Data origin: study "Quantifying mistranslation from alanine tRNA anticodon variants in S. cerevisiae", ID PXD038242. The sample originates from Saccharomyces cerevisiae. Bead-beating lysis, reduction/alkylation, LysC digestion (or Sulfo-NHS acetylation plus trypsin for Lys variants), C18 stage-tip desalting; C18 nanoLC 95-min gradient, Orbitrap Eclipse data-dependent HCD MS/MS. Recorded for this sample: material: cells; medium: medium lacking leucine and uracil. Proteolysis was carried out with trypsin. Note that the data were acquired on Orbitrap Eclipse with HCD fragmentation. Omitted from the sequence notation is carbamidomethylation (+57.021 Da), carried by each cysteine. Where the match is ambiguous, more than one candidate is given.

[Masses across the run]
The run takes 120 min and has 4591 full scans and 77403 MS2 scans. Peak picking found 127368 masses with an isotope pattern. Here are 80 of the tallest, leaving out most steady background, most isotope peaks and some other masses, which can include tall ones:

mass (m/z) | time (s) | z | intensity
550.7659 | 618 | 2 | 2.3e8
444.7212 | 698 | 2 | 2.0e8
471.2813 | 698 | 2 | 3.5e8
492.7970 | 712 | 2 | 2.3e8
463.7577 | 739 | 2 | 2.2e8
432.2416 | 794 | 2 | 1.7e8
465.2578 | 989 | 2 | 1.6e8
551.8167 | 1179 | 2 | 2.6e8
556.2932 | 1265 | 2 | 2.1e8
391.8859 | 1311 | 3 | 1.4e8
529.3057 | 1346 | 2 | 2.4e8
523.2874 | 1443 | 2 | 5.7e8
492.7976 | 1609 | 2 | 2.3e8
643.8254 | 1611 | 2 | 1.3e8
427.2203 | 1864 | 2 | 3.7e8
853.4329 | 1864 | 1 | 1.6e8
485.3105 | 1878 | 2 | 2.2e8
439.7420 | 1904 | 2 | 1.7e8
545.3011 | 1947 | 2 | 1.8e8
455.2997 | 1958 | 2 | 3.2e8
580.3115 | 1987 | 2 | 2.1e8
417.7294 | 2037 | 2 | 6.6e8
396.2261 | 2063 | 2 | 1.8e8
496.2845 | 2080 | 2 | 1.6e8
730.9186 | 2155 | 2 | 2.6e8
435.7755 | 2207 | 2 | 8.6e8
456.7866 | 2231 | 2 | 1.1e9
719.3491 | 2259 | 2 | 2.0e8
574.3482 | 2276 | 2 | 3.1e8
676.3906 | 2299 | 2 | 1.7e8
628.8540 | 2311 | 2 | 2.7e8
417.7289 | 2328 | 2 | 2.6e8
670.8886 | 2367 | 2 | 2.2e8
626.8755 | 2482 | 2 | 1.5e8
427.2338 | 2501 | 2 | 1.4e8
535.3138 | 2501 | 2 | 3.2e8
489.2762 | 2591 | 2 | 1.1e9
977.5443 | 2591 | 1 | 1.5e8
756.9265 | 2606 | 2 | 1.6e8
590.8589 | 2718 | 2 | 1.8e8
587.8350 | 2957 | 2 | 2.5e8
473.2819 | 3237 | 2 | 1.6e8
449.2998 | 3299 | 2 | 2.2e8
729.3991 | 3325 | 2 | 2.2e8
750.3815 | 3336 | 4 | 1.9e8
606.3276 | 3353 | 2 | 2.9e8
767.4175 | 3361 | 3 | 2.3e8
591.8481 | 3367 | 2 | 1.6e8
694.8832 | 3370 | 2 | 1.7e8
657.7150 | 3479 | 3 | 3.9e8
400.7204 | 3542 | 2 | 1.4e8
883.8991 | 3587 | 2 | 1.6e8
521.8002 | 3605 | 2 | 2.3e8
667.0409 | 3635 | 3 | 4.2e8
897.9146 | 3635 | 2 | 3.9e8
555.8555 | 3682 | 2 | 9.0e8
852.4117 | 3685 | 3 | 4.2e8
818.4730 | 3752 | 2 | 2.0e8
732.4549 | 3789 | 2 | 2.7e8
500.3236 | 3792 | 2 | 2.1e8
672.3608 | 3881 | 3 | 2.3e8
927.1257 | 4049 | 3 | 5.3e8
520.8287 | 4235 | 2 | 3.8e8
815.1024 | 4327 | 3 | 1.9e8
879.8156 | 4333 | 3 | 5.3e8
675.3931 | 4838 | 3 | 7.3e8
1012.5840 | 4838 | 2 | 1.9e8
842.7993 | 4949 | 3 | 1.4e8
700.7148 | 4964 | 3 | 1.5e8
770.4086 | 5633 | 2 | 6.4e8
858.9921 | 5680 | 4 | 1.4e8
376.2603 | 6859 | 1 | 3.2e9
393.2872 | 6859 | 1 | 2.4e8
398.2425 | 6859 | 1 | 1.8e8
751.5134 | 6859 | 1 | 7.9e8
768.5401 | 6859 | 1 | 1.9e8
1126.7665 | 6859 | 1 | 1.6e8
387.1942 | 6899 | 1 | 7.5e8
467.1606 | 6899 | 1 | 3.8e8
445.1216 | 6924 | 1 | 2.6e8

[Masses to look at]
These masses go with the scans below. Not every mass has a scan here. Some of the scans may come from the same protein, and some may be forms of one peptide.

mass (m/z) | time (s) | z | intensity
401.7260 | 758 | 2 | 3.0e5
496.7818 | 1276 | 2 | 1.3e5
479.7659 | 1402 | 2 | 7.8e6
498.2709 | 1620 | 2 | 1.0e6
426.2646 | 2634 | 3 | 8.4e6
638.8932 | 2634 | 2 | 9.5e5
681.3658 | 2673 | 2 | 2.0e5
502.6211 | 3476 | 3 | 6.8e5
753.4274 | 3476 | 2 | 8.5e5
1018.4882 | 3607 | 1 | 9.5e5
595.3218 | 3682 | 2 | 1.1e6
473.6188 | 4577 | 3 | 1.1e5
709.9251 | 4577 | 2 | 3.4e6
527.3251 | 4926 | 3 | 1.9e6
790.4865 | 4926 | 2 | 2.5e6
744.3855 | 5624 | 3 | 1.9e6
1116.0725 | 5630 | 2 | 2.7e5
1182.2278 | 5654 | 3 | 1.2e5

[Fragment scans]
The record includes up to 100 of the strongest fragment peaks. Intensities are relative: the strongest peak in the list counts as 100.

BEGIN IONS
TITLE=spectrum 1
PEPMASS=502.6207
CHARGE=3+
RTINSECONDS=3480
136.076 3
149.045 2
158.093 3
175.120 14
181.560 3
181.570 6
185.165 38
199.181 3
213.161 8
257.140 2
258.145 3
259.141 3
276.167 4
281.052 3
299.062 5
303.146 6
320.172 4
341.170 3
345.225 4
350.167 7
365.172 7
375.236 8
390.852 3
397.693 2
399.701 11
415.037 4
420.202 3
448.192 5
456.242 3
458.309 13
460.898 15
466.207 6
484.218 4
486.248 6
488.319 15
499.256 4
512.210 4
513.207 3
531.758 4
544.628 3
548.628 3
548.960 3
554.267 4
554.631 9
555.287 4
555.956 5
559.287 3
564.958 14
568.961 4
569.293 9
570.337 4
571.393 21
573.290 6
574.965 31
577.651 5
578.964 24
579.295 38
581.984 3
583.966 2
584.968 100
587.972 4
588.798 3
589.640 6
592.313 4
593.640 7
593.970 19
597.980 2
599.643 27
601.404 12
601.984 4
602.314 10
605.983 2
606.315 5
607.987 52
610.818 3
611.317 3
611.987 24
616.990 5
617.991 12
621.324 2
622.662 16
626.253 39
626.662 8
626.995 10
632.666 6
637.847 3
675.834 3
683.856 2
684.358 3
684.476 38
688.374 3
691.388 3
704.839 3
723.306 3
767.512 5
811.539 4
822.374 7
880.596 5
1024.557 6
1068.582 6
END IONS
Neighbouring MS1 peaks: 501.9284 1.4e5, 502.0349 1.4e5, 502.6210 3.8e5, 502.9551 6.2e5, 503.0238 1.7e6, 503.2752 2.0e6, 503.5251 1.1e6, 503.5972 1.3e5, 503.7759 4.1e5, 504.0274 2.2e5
Proposed sequence: (ac)-ASSSHNPVILLK(ac)R (confident)
What each peak is:
- 175.120: y1
- 345.225: y2
- 458.309: y3
- 571.393: y4
- 684.476: y5
- 880.596: y7
- 512.210: b5
- 626.253: b6
- 723.306: b7
- 822.374: b8
- 158.093: y1-NH3
- 484.218: a5

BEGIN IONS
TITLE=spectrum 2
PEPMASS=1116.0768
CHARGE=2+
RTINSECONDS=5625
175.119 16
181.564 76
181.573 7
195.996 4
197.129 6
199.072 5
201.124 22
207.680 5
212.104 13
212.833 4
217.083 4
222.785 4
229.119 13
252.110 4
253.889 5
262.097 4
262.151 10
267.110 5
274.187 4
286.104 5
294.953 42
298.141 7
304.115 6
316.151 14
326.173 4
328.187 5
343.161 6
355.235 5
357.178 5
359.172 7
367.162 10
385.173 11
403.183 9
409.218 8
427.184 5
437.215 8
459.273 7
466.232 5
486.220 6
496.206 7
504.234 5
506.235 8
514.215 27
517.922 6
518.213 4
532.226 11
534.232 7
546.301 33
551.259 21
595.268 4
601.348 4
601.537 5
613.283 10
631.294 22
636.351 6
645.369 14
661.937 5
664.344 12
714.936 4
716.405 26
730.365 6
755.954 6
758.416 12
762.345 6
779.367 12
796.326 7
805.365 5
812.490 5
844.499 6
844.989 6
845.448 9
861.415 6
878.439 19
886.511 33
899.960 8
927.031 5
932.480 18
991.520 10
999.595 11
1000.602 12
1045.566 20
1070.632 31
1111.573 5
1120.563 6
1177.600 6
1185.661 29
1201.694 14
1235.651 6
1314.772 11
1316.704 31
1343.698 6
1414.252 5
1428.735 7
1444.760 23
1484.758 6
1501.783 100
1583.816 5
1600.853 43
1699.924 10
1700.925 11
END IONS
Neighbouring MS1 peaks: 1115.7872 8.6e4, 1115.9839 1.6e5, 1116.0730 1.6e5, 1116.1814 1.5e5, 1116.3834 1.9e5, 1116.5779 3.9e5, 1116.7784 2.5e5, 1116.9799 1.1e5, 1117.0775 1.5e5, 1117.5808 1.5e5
Proposed sequence: DLSSEVVGQMDAIK(ac)AVSNAVR (confident)
What each peak is:
- 175.119: y1
- 274.187: y2
- 459.273: y4
- 546.301: y5
- 645.369: y6
- 716.405: y7
- 886.511: y8
- 999.595: y9
- 1070.632: y10
- 1185.661: y11
- 1316.704: y12
- 1444.760: y13
- 1501.783: y14
- 1600.853: y15
- 1699.924: y16
- 229.119: b2
- 316.151: b3
- 403.183: b4
- 532.226: b5
- 631.294: b6
- 730.365: b7
- 1484.758: y14-NH3
- 1583.816: y15-NH3
- 298.141: b3-H2O
- 385.173: b4-H2O
- 514.215: b5-H2O
- 613.283: b6-H2O
- 201.124: a2
- 504.234: a5
- 199.072: int SE-H2O
- 217.083: int SE
- 286.104: int SSE-H2O
- 304.115: int SSE
- 328.187: int EVV
- 355.235: int AIK(ac)
- 1000.602: y9 isotope
- 1700.925: y16 isotope

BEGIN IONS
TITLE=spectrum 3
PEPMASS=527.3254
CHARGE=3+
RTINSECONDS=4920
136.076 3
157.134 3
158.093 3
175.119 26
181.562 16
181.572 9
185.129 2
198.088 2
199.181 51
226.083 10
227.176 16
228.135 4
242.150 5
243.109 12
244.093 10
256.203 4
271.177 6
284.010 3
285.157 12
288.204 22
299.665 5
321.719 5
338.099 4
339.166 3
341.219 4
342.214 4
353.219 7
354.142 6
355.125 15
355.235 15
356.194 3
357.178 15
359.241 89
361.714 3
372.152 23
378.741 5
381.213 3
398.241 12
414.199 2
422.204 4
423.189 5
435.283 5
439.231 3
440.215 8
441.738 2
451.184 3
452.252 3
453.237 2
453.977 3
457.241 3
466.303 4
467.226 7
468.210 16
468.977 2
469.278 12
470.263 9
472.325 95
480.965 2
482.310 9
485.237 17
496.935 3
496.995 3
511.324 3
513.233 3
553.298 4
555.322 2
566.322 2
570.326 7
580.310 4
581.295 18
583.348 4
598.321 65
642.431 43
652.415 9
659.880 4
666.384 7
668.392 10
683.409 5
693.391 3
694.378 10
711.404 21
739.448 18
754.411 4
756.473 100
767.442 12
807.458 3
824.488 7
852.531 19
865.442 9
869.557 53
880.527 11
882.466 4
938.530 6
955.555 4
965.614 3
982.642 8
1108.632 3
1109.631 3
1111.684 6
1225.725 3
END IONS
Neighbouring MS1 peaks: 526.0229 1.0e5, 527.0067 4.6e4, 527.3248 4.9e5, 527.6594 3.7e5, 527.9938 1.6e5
Proposed sequence: LIQNEILNK(ac)LALR (confident)
What each peak is:
- 175.119: y1
- 288.204: y2
- 359.241: y3
- 472.325: y4
- 642.431: y5
- 321.719: y5++
- 756.473: y6
- 378.741: y6++
- 869.557: y7
- 435.283: y7++
- 982.642: y8
- 1111.684: y9
- 1225.725: y10
- 227.176: b2
- 355.235: b3
- 469.278: b4
- 598.321: b5
- 711.404: b6
- 824.488: b7
- 938.530: b8
- 1108.632: b9
- 158.093: y1-NH3
- 271.177: y2-NH3
- 342.214: y3-NH3
- 739.448: y6-NH3
- 852.531: y7-NH3
- 965.614: y8-NH3
- 668.392: y11-H2O++
- 452.252: b4-NH3
- 580.310: b5-H2O
- 581.295: b5-NH3
- 693.391: b6-H2O
- 694.378: b6-NH3
- 807.458: b7-NH3
- 199.181: a2
- 570.326: a5
- 683.409: a6
- 157.134: int LA-CO
- 185.129: int LA
- 226.083: int NE-H2O
- 228.135: int LN
- 242.150: int IQ
- 243.109: int QN
- 244.093: int NE
- 285.157: int NK(ac)
- 339.166: int NEI-H2O
- 341.219: int ILN
- 354.142: int QNE-H2O
- 356.194: int IQN
- 357.178: int NEI
- 372.152: int QNE
- 398.241: int LNK(ac)
- 470.263: int NEIL
- 485.237: int IQNE
- 511.324: int ILNK(ac)
- 1109.631: b9 isotope

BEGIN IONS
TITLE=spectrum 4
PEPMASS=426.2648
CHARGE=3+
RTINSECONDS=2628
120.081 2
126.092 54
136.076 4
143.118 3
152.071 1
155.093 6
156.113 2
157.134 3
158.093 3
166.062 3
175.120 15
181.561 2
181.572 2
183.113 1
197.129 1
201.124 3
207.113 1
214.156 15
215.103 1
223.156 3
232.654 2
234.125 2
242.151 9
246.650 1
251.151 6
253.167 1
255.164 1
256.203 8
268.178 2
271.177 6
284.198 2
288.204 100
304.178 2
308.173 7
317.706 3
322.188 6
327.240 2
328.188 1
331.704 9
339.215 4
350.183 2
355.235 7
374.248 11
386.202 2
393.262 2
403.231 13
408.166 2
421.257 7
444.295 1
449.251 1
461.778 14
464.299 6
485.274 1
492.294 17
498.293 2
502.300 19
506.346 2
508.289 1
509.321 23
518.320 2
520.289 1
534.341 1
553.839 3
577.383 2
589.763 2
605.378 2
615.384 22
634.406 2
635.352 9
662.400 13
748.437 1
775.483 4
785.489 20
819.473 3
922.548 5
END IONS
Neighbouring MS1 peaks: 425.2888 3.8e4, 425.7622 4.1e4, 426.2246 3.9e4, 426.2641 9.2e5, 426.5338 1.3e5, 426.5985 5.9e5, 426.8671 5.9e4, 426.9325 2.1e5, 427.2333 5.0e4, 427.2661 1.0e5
Proposed sequence: K(ac)AIHK(ac)IVDIR (probable)
What each peak is:
- 175.120: y1
- 288.204: y2
- 403.231: y3
- 502.300: y4
- 615.384: y5
- 785.489: y6
- 922.548: y7
- 461.778: y7++
- 518.320: y8++
- 553.839: y9++
- 242.151: b2
- 355.235: b3
- 492.294: b4
- 246.650: b4++
- 662.400: b5
- 331.704: b5++
- 775.483: b6
- 158.093: y1-NH3
- 271.177: y2-NH3
- 386.202: y3-NH3
- 485.274: y4-NH3
- 509.321: y8-H2O++
- 143.118: a1
- 214.156: a2
- 327.240: a3
- 464.299: a4
- 634.406: a5
- 215.103: int VD
- 223.156: int IH-CO
- 251.151: int IH
- 256.203: int K(ac)I-CO
- 284.198: int K(ac)I
- 308.173: int HK(ac)
- 322.188: int AIH
- 328.188: int IVD
- 421.257: int IHK(ac)
- 498.293: int K(ac)IVD
- 534.341: int IHK(ac)I
- 126.092: imm. K(ac)-NH3

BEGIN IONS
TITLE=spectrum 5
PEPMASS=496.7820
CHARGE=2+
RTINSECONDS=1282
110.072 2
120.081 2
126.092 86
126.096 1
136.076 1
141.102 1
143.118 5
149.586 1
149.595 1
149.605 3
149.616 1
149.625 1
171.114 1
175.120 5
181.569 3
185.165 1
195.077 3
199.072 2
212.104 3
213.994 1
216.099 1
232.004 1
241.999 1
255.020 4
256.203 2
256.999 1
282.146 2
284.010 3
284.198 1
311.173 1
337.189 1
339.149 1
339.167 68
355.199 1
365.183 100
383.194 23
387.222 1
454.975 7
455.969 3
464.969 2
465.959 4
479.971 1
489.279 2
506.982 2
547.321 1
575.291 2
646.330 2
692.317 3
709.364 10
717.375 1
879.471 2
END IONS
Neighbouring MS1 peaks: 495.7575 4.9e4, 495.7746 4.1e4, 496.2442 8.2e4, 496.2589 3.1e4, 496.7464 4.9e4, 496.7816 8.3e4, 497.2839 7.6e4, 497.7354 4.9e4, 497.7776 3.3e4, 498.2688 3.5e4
Proposed sequence: unassigned

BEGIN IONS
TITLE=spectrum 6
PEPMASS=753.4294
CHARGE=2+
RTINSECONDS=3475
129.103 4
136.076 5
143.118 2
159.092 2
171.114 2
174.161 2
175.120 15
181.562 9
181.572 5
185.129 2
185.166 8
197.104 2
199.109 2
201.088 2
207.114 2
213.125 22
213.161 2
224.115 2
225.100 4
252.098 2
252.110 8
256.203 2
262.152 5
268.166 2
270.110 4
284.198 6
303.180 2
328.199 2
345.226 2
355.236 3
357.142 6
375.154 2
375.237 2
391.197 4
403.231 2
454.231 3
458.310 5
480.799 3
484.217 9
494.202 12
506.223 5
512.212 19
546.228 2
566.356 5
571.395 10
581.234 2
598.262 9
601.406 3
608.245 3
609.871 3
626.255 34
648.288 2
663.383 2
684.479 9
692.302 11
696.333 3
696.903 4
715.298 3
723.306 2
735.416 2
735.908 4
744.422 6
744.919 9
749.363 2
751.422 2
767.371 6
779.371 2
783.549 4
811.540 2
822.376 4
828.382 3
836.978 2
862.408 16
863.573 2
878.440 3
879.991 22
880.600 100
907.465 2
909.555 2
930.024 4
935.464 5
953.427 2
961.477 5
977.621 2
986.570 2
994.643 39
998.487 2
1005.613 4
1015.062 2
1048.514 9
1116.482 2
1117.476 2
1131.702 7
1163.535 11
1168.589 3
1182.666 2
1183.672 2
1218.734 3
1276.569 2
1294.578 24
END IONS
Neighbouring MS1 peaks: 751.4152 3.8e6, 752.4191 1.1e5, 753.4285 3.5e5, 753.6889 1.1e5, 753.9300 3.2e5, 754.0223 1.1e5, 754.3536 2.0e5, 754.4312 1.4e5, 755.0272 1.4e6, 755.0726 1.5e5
The same neutral mass as scan 1, in a different charge state and at about the same time. Shared peaks include that scan's b7, b8, y1, y2, y3, y4, y5 and y7.
Proposed sequence: (ac)-ASSSHNPVILLK(ac)R (confident)
What each peak is:
- 175.120: y1
- 345.226: y2
- 458.310: y3
- 571.395: y4
- 684.479: y5
- 783.549: y6
- 880.600: y7
- 994.643: y8
- 1131.702: y9
- 566.356: y9++
- 1218.734: y10
- 609.871: y10++
- 696.903: y12++
- 201.088: b2
- 375.154: b4
- 512.212: b5
- 626.255: b6
- 723.306: b7
- 822.376: b8
- 935.464: b9
- 328.199: y2-NH3
- 863.573: y7-NH3
- 977.621: y8-NH3
- 270.110: b3-H2O
- 357.142: b4-H2O
- 494.202: b5-H2O
- 608.245: b6-H2O
- 484.217: a5
- 598.262: a6
- 907.465: a9
- 744.422: p-H2O++
- 744.919: p-NH3++
- 185.166: int VI-CO
- 197.104: int SH-CO
- 213.161: int VI
- 224.115: int HN-CO
- 225.100: int SH
- 252.110: int HN
- 256.203: int LK(ac)-CO
- 284.198: int LK(ac)
- 143.118: imm. K(ac)

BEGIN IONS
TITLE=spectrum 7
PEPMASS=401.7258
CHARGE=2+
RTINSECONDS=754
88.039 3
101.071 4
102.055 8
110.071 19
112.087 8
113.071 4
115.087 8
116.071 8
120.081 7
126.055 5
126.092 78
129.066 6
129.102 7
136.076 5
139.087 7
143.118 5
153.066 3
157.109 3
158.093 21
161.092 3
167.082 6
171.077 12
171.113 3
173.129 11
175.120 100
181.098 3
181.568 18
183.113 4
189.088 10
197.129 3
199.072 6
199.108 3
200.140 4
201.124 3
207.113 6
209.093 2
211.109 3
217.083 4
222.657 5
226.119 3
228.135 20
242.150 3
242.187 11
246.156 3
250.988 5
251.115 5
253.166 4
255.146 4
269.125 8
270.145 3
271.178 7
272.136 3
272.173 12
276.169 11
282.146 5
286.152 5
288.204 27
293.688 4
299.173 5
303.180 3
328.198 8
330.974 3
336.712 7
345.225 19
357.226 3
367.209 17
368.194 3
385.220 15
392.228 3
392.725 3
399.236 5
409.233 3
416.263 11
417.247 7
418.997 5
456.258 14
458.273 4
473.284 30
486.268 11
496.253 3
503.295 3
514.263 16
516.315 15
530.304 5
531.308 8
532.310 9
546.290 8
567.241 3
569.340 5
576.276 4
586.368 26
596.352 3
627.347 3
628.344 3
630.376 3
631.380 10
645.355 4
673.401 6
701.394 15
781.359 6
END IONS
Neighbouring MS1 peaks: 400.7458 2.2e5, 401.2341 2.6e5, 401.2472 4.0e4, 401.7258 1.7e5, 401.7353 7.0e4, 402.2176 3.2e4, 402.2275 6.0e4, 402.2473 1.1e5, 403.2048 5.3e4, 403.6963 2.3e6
Proposed sequence: TPTSLQR (probable)
What each peak is:
- 175.120: y1
- 303.180: y2
- 416.263: y3
- 503.295: y4
- 701.394: y6
- 199.108: b2
- 157.109: y1-H2O
- 158.093: y1-NH3
- 286.152: y2-NH3
- 399.236: y3-NH3
- 486.268: y4-NH3
- 181.098: b2-H2O
- 282.146: b3-H2O
- 171.113: a2
- 392.725: p-H2O++
- 101.071: imm. Q
- 112.087: imm. R-NH3

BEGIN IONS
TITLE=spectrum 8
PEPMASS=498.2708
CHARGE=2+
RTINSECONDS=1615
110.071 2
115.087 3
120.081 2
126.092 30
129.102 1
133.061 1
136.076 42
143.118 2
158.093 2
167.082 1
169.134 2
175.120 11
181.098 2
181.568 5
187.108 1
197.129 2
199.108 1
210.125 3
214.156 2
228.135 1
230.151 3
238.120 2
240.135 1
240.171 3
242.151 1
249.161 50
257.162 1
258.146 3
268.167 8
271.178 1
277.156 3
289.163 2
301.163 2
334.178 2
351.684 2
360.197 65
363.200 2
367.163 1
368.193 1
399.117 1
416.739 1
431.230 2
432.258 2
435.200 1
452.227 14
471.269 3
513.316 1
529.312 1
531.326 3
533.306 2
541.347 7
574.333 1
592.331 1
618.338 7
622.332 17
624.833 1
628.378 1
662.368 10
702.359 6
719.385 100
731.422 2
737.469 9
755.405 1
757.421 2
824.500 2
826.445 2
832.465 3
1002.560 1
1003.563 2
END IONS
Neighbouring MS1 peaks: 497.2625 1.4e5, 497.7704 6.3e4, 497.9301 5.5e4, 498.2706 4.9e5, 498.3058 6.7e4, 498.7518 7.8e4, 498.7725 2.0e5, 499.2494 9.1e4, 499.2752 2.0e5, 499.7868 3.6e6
Proposed sequence: YK(ac)MVSK(ac)R (likely)
What each peak is:
- 175.120: y1
- 432.258: y3
- 531.326: y4
- 662.368: y5
- 416.739: y6++
- 334.178: b2
- 158.093: y1-NH3
- 513.316: y4-H2O
- 257.162: y4-H2O++
- 126.092: imm. K(ac)-NH3
- 136.076: imm. Y
- 143.118: imm. K(ac)

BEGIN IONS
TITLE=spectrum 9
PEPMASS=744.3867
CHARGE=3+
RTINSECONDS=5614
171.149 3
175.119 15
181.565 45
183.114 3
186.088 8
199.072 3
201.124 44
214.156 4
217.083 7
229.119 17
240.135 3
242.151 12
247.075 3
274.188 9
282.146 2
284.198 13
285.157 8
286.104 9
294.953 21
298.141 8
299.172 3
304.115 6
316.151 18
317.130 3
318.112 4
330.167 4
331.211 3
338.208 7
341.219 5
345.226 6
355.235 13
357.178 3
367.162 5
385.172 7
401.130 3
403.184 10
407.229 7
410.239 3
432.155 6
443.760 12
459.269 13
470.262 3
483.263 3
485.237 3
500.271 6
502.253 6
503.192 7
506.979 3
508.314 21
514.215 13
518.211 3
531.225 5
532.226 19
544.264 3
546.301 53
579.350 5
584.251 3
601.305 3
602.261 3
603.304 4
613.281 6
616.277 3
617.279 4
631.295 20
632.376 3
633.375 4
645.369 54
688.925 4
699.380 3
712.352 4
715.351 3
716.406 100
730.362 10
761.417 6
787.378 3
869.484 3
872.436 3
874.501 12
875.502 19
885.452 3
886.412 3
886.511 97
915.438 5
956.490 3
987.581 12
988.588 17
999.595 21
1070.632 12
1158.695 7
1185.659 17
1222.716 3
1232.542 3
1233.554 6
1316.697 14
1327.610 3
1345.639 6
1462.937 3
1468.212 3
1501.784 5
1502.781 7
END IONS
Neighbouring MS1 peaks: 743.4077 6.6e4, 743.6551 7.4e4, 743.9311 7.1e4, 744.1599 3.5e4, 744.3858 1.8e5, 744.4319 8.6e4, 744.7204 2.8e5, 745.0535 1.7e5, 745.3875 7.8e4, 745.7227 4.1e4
Same neutral mass as scan 2, in a different charge state and at about the same time. The peaks in common include scan 2's y6, y7, y8, y9, y10, y11, y12 and y14.
Proposed sequence: DLSSEVVGQMDAIK(ac)AVSNAVR (confident)
What each peak is:
- 175.119: y1
- 274.188: y2
- 345.226: y3
- 459.269: y4
- 546.301: y5
- 645.369: y6
- 716.406: y7
- 886.511: y8
- 443.760: y8++
- 999.595: y9
- 1070.632: y10
- 1185.659: y11
- 1316.697: y12
- 1501.784: y14
- 229.119: b2
- 316.151: b3
- 403.184: b4
- 532.226: b5
- 631.295: b6
- 730.362: b7
- 787.378: b8
- 915.438: b9
- 1232.542: b12
- 1345.639: b13
- 699.380: y7-NH3
- 869.484: y8-NH3
- 298.141: b3-H2O
- 385.172: b4-H2O
- 514.215: b5-H2O
- 613.281: b6-H2O
- 712.352: b7-H2O
- 201.124: a2
- 603.304: a6
- 186.088: int GQ
- 199.072: int SE-H2O
- 214.156: int K(ac)A-CO
- 217.083: int SE
- 242.151: int K(ac)A
- 247.075: int MD
- 284.198: int IK(ac)
- 285.157: int VGQ
- 286.104: int SSE-H2O
- 304.115: int SSE
- 317.130: int GQM
- 318.112: int MDA
- 341.219: int K(ac)AV
- 355.235: int AIK(ac)
- 432.155: int GQMD
- 470.262: int DAIK(ac)
- 1502.781: y14 isotope

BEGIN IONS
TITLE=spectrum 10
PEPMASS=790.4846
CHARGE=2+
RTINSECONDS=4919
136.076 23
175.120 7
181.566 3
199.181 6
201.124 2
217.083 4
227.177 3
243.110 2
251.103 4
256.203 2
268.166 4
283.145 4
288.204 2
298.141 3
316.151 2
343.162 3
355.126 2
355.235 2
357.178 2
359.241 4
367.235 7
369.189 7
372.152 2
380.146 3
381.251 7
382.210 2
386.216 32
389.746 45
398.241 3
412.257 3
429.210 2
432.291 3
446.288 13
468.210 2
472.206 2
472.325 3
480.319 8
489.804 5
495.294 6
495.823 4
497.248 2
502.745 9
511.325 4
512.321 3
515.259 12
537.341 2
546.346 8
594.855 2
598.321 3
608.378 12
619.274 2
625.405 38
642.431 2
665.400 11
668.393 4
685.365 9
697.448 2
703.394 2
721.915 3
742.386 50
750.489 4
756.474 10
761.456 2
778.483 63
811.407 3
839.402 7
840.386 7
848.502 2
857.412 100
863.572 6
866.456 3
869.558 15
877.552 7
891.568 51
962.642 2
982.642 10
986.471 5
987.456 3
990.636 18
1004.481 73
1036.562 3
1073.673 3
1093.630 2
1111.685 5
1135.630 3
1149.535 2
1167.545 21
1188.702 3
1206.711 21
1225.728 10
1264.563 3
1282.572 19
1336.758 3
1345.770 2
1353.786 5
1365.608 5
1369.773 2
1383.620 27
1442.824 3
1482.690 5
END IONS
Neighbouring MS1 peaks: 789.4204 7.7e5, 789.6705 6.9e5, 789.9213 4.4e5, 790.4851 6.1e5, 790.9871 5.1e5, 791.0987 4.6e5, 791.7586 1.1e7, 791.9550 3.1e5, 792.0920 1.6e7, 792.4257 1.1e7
The same neutral mass as scan 3, at another charge and at about the same time. Recurring here: scan 3's y3, y4, y5, y6, y7, y8, y9 and y10.
Proposed sequence: LIQNEILNK(ac)LALR (probable)
What each peak is:
- 175.120: y1
- 288.204: y2
- 359.241: y3
- 472.325: y4
- 642.431: y5
- 756.474: y6
- 869.558: y7
- 982.642: y8
- 1111.685: y9
- 1225.728: y10
- 1353.786: y11
- 227.177: b2
- 355.235: b3
- 598.321: b5
- 625.405: y5-NH3
- 1336.758: y11-NH3
- 668.393: y11-H2O++
- 199.181: a2

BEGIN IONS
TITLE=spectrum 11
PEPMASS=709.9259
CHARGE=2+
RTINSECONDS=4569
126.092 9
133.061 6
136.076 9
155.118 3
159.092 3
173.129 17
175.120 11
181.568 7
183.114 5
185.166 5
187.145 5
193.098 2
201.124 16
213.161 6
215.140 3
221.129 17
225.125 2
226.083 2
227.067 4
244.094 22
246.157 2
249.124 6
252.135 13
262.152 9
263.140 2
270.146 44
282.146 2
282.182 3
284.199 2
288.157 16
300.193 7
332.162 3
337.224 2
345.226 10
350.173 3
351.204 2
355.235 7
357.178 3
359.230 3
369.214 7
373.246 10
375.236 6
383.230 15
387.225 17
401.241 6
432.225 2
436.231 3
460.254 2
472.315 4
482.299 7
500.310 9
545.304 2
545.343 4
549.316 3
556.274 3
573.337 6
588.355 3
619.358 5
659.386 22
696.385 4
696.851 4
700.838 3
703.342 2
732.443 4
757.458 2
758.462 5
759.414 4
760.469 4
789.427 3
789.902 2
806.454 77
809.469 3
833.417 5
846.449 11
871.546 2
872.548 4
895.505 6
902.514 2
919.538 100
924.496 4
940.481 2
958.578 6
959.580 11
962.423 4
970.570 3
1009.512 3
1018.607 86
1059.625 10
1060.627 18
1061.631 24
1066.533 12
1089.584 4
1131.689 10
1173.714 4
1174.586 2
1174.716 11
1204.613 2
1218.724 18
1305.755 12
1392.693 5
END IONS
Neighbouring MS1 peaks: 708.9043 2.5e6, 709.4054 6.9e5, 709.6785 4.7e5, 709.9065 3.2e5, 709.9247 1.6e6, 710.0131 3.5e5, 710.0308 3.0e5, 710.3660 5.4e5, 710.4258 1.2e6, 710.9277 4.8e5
Proposed sequence: ISSIVIFNK(ac)LSR (confident)
What each peak is:
- 175.120: y1
- 262.152: y2
- 375.236: y3
- 545.343: y4
- 659.386: y5
- 806.454: y6
- 919.538: y7
- 1018.607: y8
- 1131.689: y9
- 1218.724: y10
- 1305.755: y11
- 201.124: b2
- 288.157: b3
- 401.241: b4
- 500.310: b5
- 760.469: b7
- 789.427: y6-NH3
- 902.514: y7-NH3
- 183.114: b2-H2O
- 270.146: b3-H2O
- 383.230: b4-H2O
- 482.299: b5-H2O
- 173.129: a2
- 373.246: a4
- 472.315: a5
- 185.166: int IV-CO
- 213.161: int IV
- 282.182: int SIV-H2O
- 284.199: int K(ac)L
- 300.193: int SIV
- 387.225: int SSIV
- 432.225: int FNK(ac)
- 126.092: imm. K(ac)-NH3

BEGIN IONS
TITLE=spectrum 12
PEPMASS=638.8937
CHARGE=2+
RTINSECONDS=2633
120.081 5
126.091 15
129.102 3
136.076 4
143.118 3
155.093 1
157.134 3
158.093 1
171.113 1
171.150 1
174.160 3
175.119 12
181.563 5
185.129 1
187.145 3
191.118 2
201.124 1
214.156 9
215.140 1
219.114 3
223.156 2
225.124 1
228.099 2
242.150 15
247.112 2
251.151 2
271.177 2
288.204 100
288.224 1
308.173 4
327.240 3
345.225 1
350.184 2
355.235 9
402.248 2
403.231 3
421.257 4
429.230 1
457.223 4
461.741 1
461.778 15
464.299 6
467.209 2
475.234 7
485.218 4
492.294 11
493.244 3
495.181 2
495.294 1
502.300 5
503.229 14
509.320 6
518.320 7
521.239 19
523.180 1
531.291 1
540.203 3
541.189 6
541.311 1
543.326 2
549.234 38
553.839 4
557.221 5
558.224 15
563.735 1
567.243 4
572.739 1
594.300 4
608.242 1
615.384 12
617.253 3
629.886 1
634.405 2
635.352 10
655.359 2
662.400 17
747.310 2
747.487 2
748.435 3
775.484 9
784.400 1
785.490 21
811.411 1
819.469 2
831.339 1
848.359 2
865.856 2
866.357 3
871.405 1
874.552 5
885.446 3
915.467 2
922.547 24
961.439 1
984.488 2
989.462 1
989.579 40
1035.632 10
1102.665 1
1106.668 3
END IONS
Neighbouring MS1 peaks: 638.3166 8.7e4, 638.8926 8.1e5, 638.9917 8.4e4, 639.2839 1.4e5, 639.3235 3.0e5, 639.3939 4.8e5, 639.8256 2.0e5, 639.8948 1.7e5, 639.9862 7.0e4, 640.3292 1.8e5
The same neutral mass as scan 4, in a different charge state and at about the same time. Recurring here: that scan's y3, y4, y5, y6, y7, y7++, y8++ and y9++.
Proposed sequence: K(ac)AIHK(ac)IVDIR (probable)
What each peak is:
- 175.119: y1
- 288.204: y2
- 403.231: y3
- 502.300: y4
- 615.384: y5
- 785.490: y6
- 922.547: y7
- 461.778: y7++
- 1035.632: y8
- 518.320: y8++
- 1106.668: y9
- 553.839: y9++
- 242.150: b2
- 355.235: b3
- 492.294: b4
- 662.400: b5
- 775.484: b6
- 874.552: b7
- 989.579: b8
- 495.294: b8++
- 1102.665: b9
- 158.093: y1-NH3
- 271.177: y2-NH3
- 509.320: y8-H2O++
- 225.124: b2-NH3
- 543.326: b9-NH3++
- 143.118: a1
- 214.156: a2
- 327.240: a3
- 464.299: a4
- 634.405: a5
- 747.487: a6
- 629.886: p-H2O++
- 157.134: int AI-CO
- 185.129: int AI
- 223.156: int IH-CO
- 251.151: int IH
- 308.173: int HK(ac)
- 421.257: int IHK(ac)
- 126.091: imm. K(ac)-NH3

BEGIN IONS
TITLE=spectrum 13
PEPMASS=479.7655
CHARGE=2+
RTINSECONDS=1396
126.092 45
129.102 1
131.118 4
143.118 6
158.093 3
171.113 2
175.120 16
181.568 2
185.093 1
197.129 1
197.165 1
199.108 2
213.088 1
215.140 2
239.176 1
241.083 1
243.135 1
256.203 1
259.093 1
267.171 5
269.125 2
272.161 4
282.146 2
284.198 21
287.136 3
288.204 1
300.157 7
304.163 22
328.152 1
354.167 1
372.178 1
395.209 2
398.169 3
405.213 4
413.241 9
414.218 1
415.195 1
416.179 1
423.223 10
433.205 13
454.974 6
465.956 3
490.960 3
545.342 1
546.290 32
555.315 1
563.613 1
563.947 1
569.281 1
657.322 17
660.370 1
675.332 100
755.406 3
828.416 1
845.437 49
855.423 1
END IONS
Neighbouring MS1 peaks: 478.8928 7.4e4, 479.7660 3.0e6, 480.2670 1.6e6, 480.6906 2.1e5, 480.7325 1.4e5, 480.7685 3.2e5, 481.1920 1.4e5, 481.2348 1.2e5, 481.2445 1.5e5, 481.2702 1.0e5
Proposed sequence: LK(ac)EIEER (confident)
What each peak is:
- 175.120: y1
- 304.163: y2
- 433.205: y3
- 546.290: y4
- 675.332: y5
- 845.437: y6
- 423.223: y6++
- 284.198: b2
- 413.241: b3
- 158.093: y1-NH3
- 287.136: y2-NH3
- 415.195: y3-H2O
- 416.179: y3-NH3
- 657.322: y5-H2O
- 828.416: y6-NH3
- 414.218: y6-H2O++
- 267.171: b2-NH3
- 256.203: a2
- 215.140: int EI-CO
- 241.083: int EE-H2O
- 243.135: int EI
- 259.093: int EE
- 272.161: int K(ac)E-CO
- 282.146: int K(ac)E-H2O
- 300.157: int K(ac)E
- 354.167: int EIE-H2O
- 372.178: int EIE
- 126.092: imm. K(ac)-NH3
- 143.118: imm. K(ac)

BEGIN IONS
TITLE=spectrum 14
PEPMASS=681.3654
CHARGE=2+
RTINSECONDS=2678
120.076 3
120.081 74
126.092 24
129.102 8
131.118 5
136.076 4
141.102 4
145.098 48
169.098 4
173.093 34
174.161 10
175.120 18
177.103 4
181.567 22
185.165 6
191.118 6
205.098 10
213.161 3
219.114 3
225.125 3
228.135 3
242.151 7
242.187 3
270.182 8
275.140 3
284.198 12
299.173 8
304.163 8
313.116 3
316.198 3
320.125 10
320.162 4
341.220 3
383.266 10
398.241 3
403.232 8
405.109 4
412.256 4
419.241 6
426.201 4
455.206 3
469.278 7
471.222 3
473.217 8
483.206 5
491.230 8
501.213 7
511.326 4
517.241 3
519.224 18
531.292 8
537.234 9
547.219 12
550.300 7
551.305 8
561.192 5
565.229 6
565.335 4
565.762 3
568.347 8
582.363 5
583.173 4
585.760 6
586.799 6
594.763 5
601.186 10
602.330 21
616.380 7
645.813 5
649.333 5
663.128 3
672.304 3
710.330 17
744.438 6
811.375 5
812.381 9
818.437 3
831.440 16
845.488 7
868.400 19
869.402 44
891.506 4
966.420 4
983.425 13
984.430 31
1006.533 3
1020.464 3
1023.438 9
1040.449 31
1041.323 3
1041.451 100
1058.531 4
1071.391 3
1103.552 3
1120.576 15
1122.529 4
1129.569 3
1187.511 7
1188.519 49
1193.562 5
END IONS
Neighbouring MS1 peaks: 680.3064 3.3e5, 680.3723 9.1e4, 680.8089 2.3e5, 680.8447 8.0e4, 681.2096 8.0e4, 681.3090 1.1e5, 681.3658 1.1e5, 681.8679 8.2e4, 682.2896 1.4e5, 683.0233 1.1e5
Proposed sequence: LQNDFQSLK(ac)AR (probable)
What each peak is:
- 175.120: y1
- 616.380: y5
- 744.438: y6
- 891.506: y7
- 1006.533: y8
- 1120.576: y9
- 242.151: b2
- 471.222: b4
- 1103.552: y9-NH3
- 225.125: b2-NH3
- 120.081: imm. F
- 126.092: imm. K(ac)-NH3

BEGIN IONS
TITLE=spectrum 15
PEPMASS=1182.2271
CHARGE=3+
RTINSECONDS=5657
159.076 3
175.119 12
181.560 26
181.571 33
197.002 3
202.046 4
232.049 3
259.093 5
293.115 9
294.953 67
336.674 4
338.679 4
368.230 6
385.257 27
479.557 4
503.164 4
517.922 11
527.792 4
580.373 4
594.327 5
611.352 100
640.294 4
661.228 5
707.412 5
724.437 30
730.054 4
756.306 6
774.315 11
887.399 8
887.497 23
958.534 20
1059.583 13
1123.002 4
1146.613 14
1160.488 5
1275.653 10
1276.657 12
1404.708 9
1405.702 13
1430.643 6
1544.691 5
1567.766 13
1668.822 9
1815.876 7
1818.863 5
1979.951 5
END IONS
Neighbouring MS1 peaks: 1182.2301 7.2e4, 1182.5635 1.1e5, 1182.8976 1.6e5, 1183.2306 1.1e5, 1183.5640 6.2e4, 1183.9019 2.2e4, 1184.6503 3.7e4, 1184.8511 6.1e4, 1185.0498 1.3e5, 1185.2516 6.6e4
Proposed sequence: LSADEEELGTDAAQIGEFTYEESTAYIPEPIR (confident)
What each peak is:
- 175.119: y1
- 385.257: y3
- 611.352: y5
- 724.437: y6
- 887.497: y7
- 958.534: y8
- 1059.583: y9
- 1146.613: y10
- 1275.653: y11
- 1404.708: y12
- 1567.766: y13
- 1668.822: y14
- 1815.876: y15
- 774.315: b7
- 887.399: b8
- 1160.488: b11
- 1430.643: b14
- 368.230: y3-NH3
- 594.327: y5-NH3
- 707.412: y6-NH3
- 756.306: b7-H2O
- 159.076: int SA
- 259.093: int EE
- 293.115: int YE
- 503.164: int DEEE
- 1276.657: y11 isotope
- 1405.702: y12 isotope

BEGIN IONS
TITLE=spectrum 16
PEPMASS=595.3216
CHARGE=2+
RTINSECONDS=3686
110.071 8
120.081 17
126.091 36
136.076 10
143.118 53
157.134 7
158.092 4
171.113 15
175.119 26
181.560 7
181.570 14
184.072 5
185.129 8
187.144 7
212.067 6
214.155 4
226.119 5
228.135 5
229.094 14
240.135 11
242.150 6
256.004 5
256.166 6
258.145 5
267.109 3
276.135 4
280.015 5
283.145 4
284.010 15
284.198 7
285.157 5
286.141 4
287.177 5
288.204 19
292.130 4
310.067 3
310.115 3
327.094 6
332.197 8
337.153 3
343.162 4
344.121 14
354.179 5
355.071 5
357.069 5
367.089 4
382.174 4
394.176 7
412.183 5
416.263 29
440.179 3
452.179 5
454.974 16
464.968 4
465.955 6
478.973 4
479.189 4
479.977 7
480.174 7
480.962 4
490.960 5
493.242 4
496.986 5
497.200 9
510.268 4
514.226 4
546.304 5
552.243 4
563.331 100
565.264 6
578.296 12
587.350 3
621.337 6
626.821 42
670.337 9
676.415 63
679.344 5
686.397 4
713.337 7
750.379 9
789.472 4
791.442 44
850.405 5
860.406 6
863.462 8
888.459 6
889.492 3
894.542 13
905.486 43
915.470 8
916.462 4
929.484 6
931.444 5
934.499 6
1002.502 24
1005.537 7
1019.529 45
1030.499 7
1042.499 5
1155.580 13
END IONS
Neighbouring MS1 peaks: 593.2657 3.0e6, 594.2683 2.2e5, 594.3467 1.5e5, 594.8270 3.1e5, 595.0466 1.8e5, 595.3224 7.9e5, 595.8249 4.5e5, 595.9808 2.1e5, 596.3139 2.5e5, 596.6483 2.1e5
Proposed sequence: GLNNDIFQLR (confident)
What each peak is:
- 175.119: y1
- 288.204: y2
- 416.263: y3
- 563.331: y4
- 676.415: y5
- 791.442: y6
- 905.486: y7
- 1019.529: y8
- 510.268: y8++
- 171.113: b2
- 285.157: b3
- 514.226: b5
- 158.092: y1-NH3
- 546.304: y4-NH3
- 888.459: y7-NH3
- 1002.502: y8-NH3
- 382.174: b4-NH3
- 497.200: b5-NH3
- 143.118: a2
- 214.155: int QL-CO
- 228.135: int LN
- 229.094: int NN
- 242.150: int QL
- 276.135: int FQ
- 343.162: int NDI
- 344.121: int NND
- 120.081: imm. F

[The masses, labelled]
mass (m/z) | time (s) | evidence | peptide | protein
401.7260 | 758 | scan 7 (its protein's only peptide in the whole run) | TPTSLQR | SNF3 (rests on one peptide)
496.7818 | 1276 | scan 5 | no label | -
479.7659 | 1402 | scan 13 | LK(ac)EIEER | HSP104
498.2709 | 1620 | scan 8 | YK(ac)MVSK(ac)R (uncertain) | EMP65, if the peptide is right
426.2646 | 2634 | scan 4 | K(ac)AIHK(ac)IVDIR | HSP104
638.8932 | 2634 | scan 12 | K(ac)AIHK(ac)IVDIR | HSP104
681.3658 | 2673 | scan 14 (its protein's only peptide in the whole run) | LQNDFQSLK(ac)AR | HDA2 (rests on one peptide)
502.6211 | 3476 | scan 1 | (ac)-ASSSHNPVILLK(ac)R | IKI1
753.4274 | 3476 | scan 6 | (ac)-ASSSHNPVILLK(ac)R | IKI1
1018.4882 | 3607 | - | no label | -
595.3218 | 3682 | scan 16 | GLNNDIFQLR | IKI1
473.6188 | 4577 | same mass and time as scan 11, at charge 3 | ISSIVIFNK(ac)LSR | HSP104
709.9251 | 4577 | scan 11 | ISSIVIFNK(ac)LSR | HSP104
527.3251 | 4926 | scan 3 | LIQNEILNK(ac)LALR | HSP104
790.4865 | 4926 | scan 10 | LIQNEILNK(ac)LALR | HSP104
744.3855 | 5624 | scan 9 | DLSSEVVGQMDAIK(ac)AVSNAVR | HSP104
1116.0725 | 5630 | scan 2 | DLSSEVVGQMDAIK(ac)AVSNAVR | HSP104
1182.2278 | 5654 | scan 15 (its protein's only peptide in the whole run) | LSADEEELGTDAAQIGEFTYEESTAYIPEPIR | MEP2 (rests on one peptide)

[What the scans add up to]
- Scans 1, 6 and 16: 2 peptides of Elongator complex protein 5 (IKI1, P38874). These scans cover residues 2-14 and 196-205 of its 309 residues.
- Scans 2, 3, 4, 9, 10, 11, 12 and 13: 5 peptides of Heat shock protein 104 (HSP104, P31539). These scans cover residues 575-595, 766-794 and 831-843 of its 908 residues.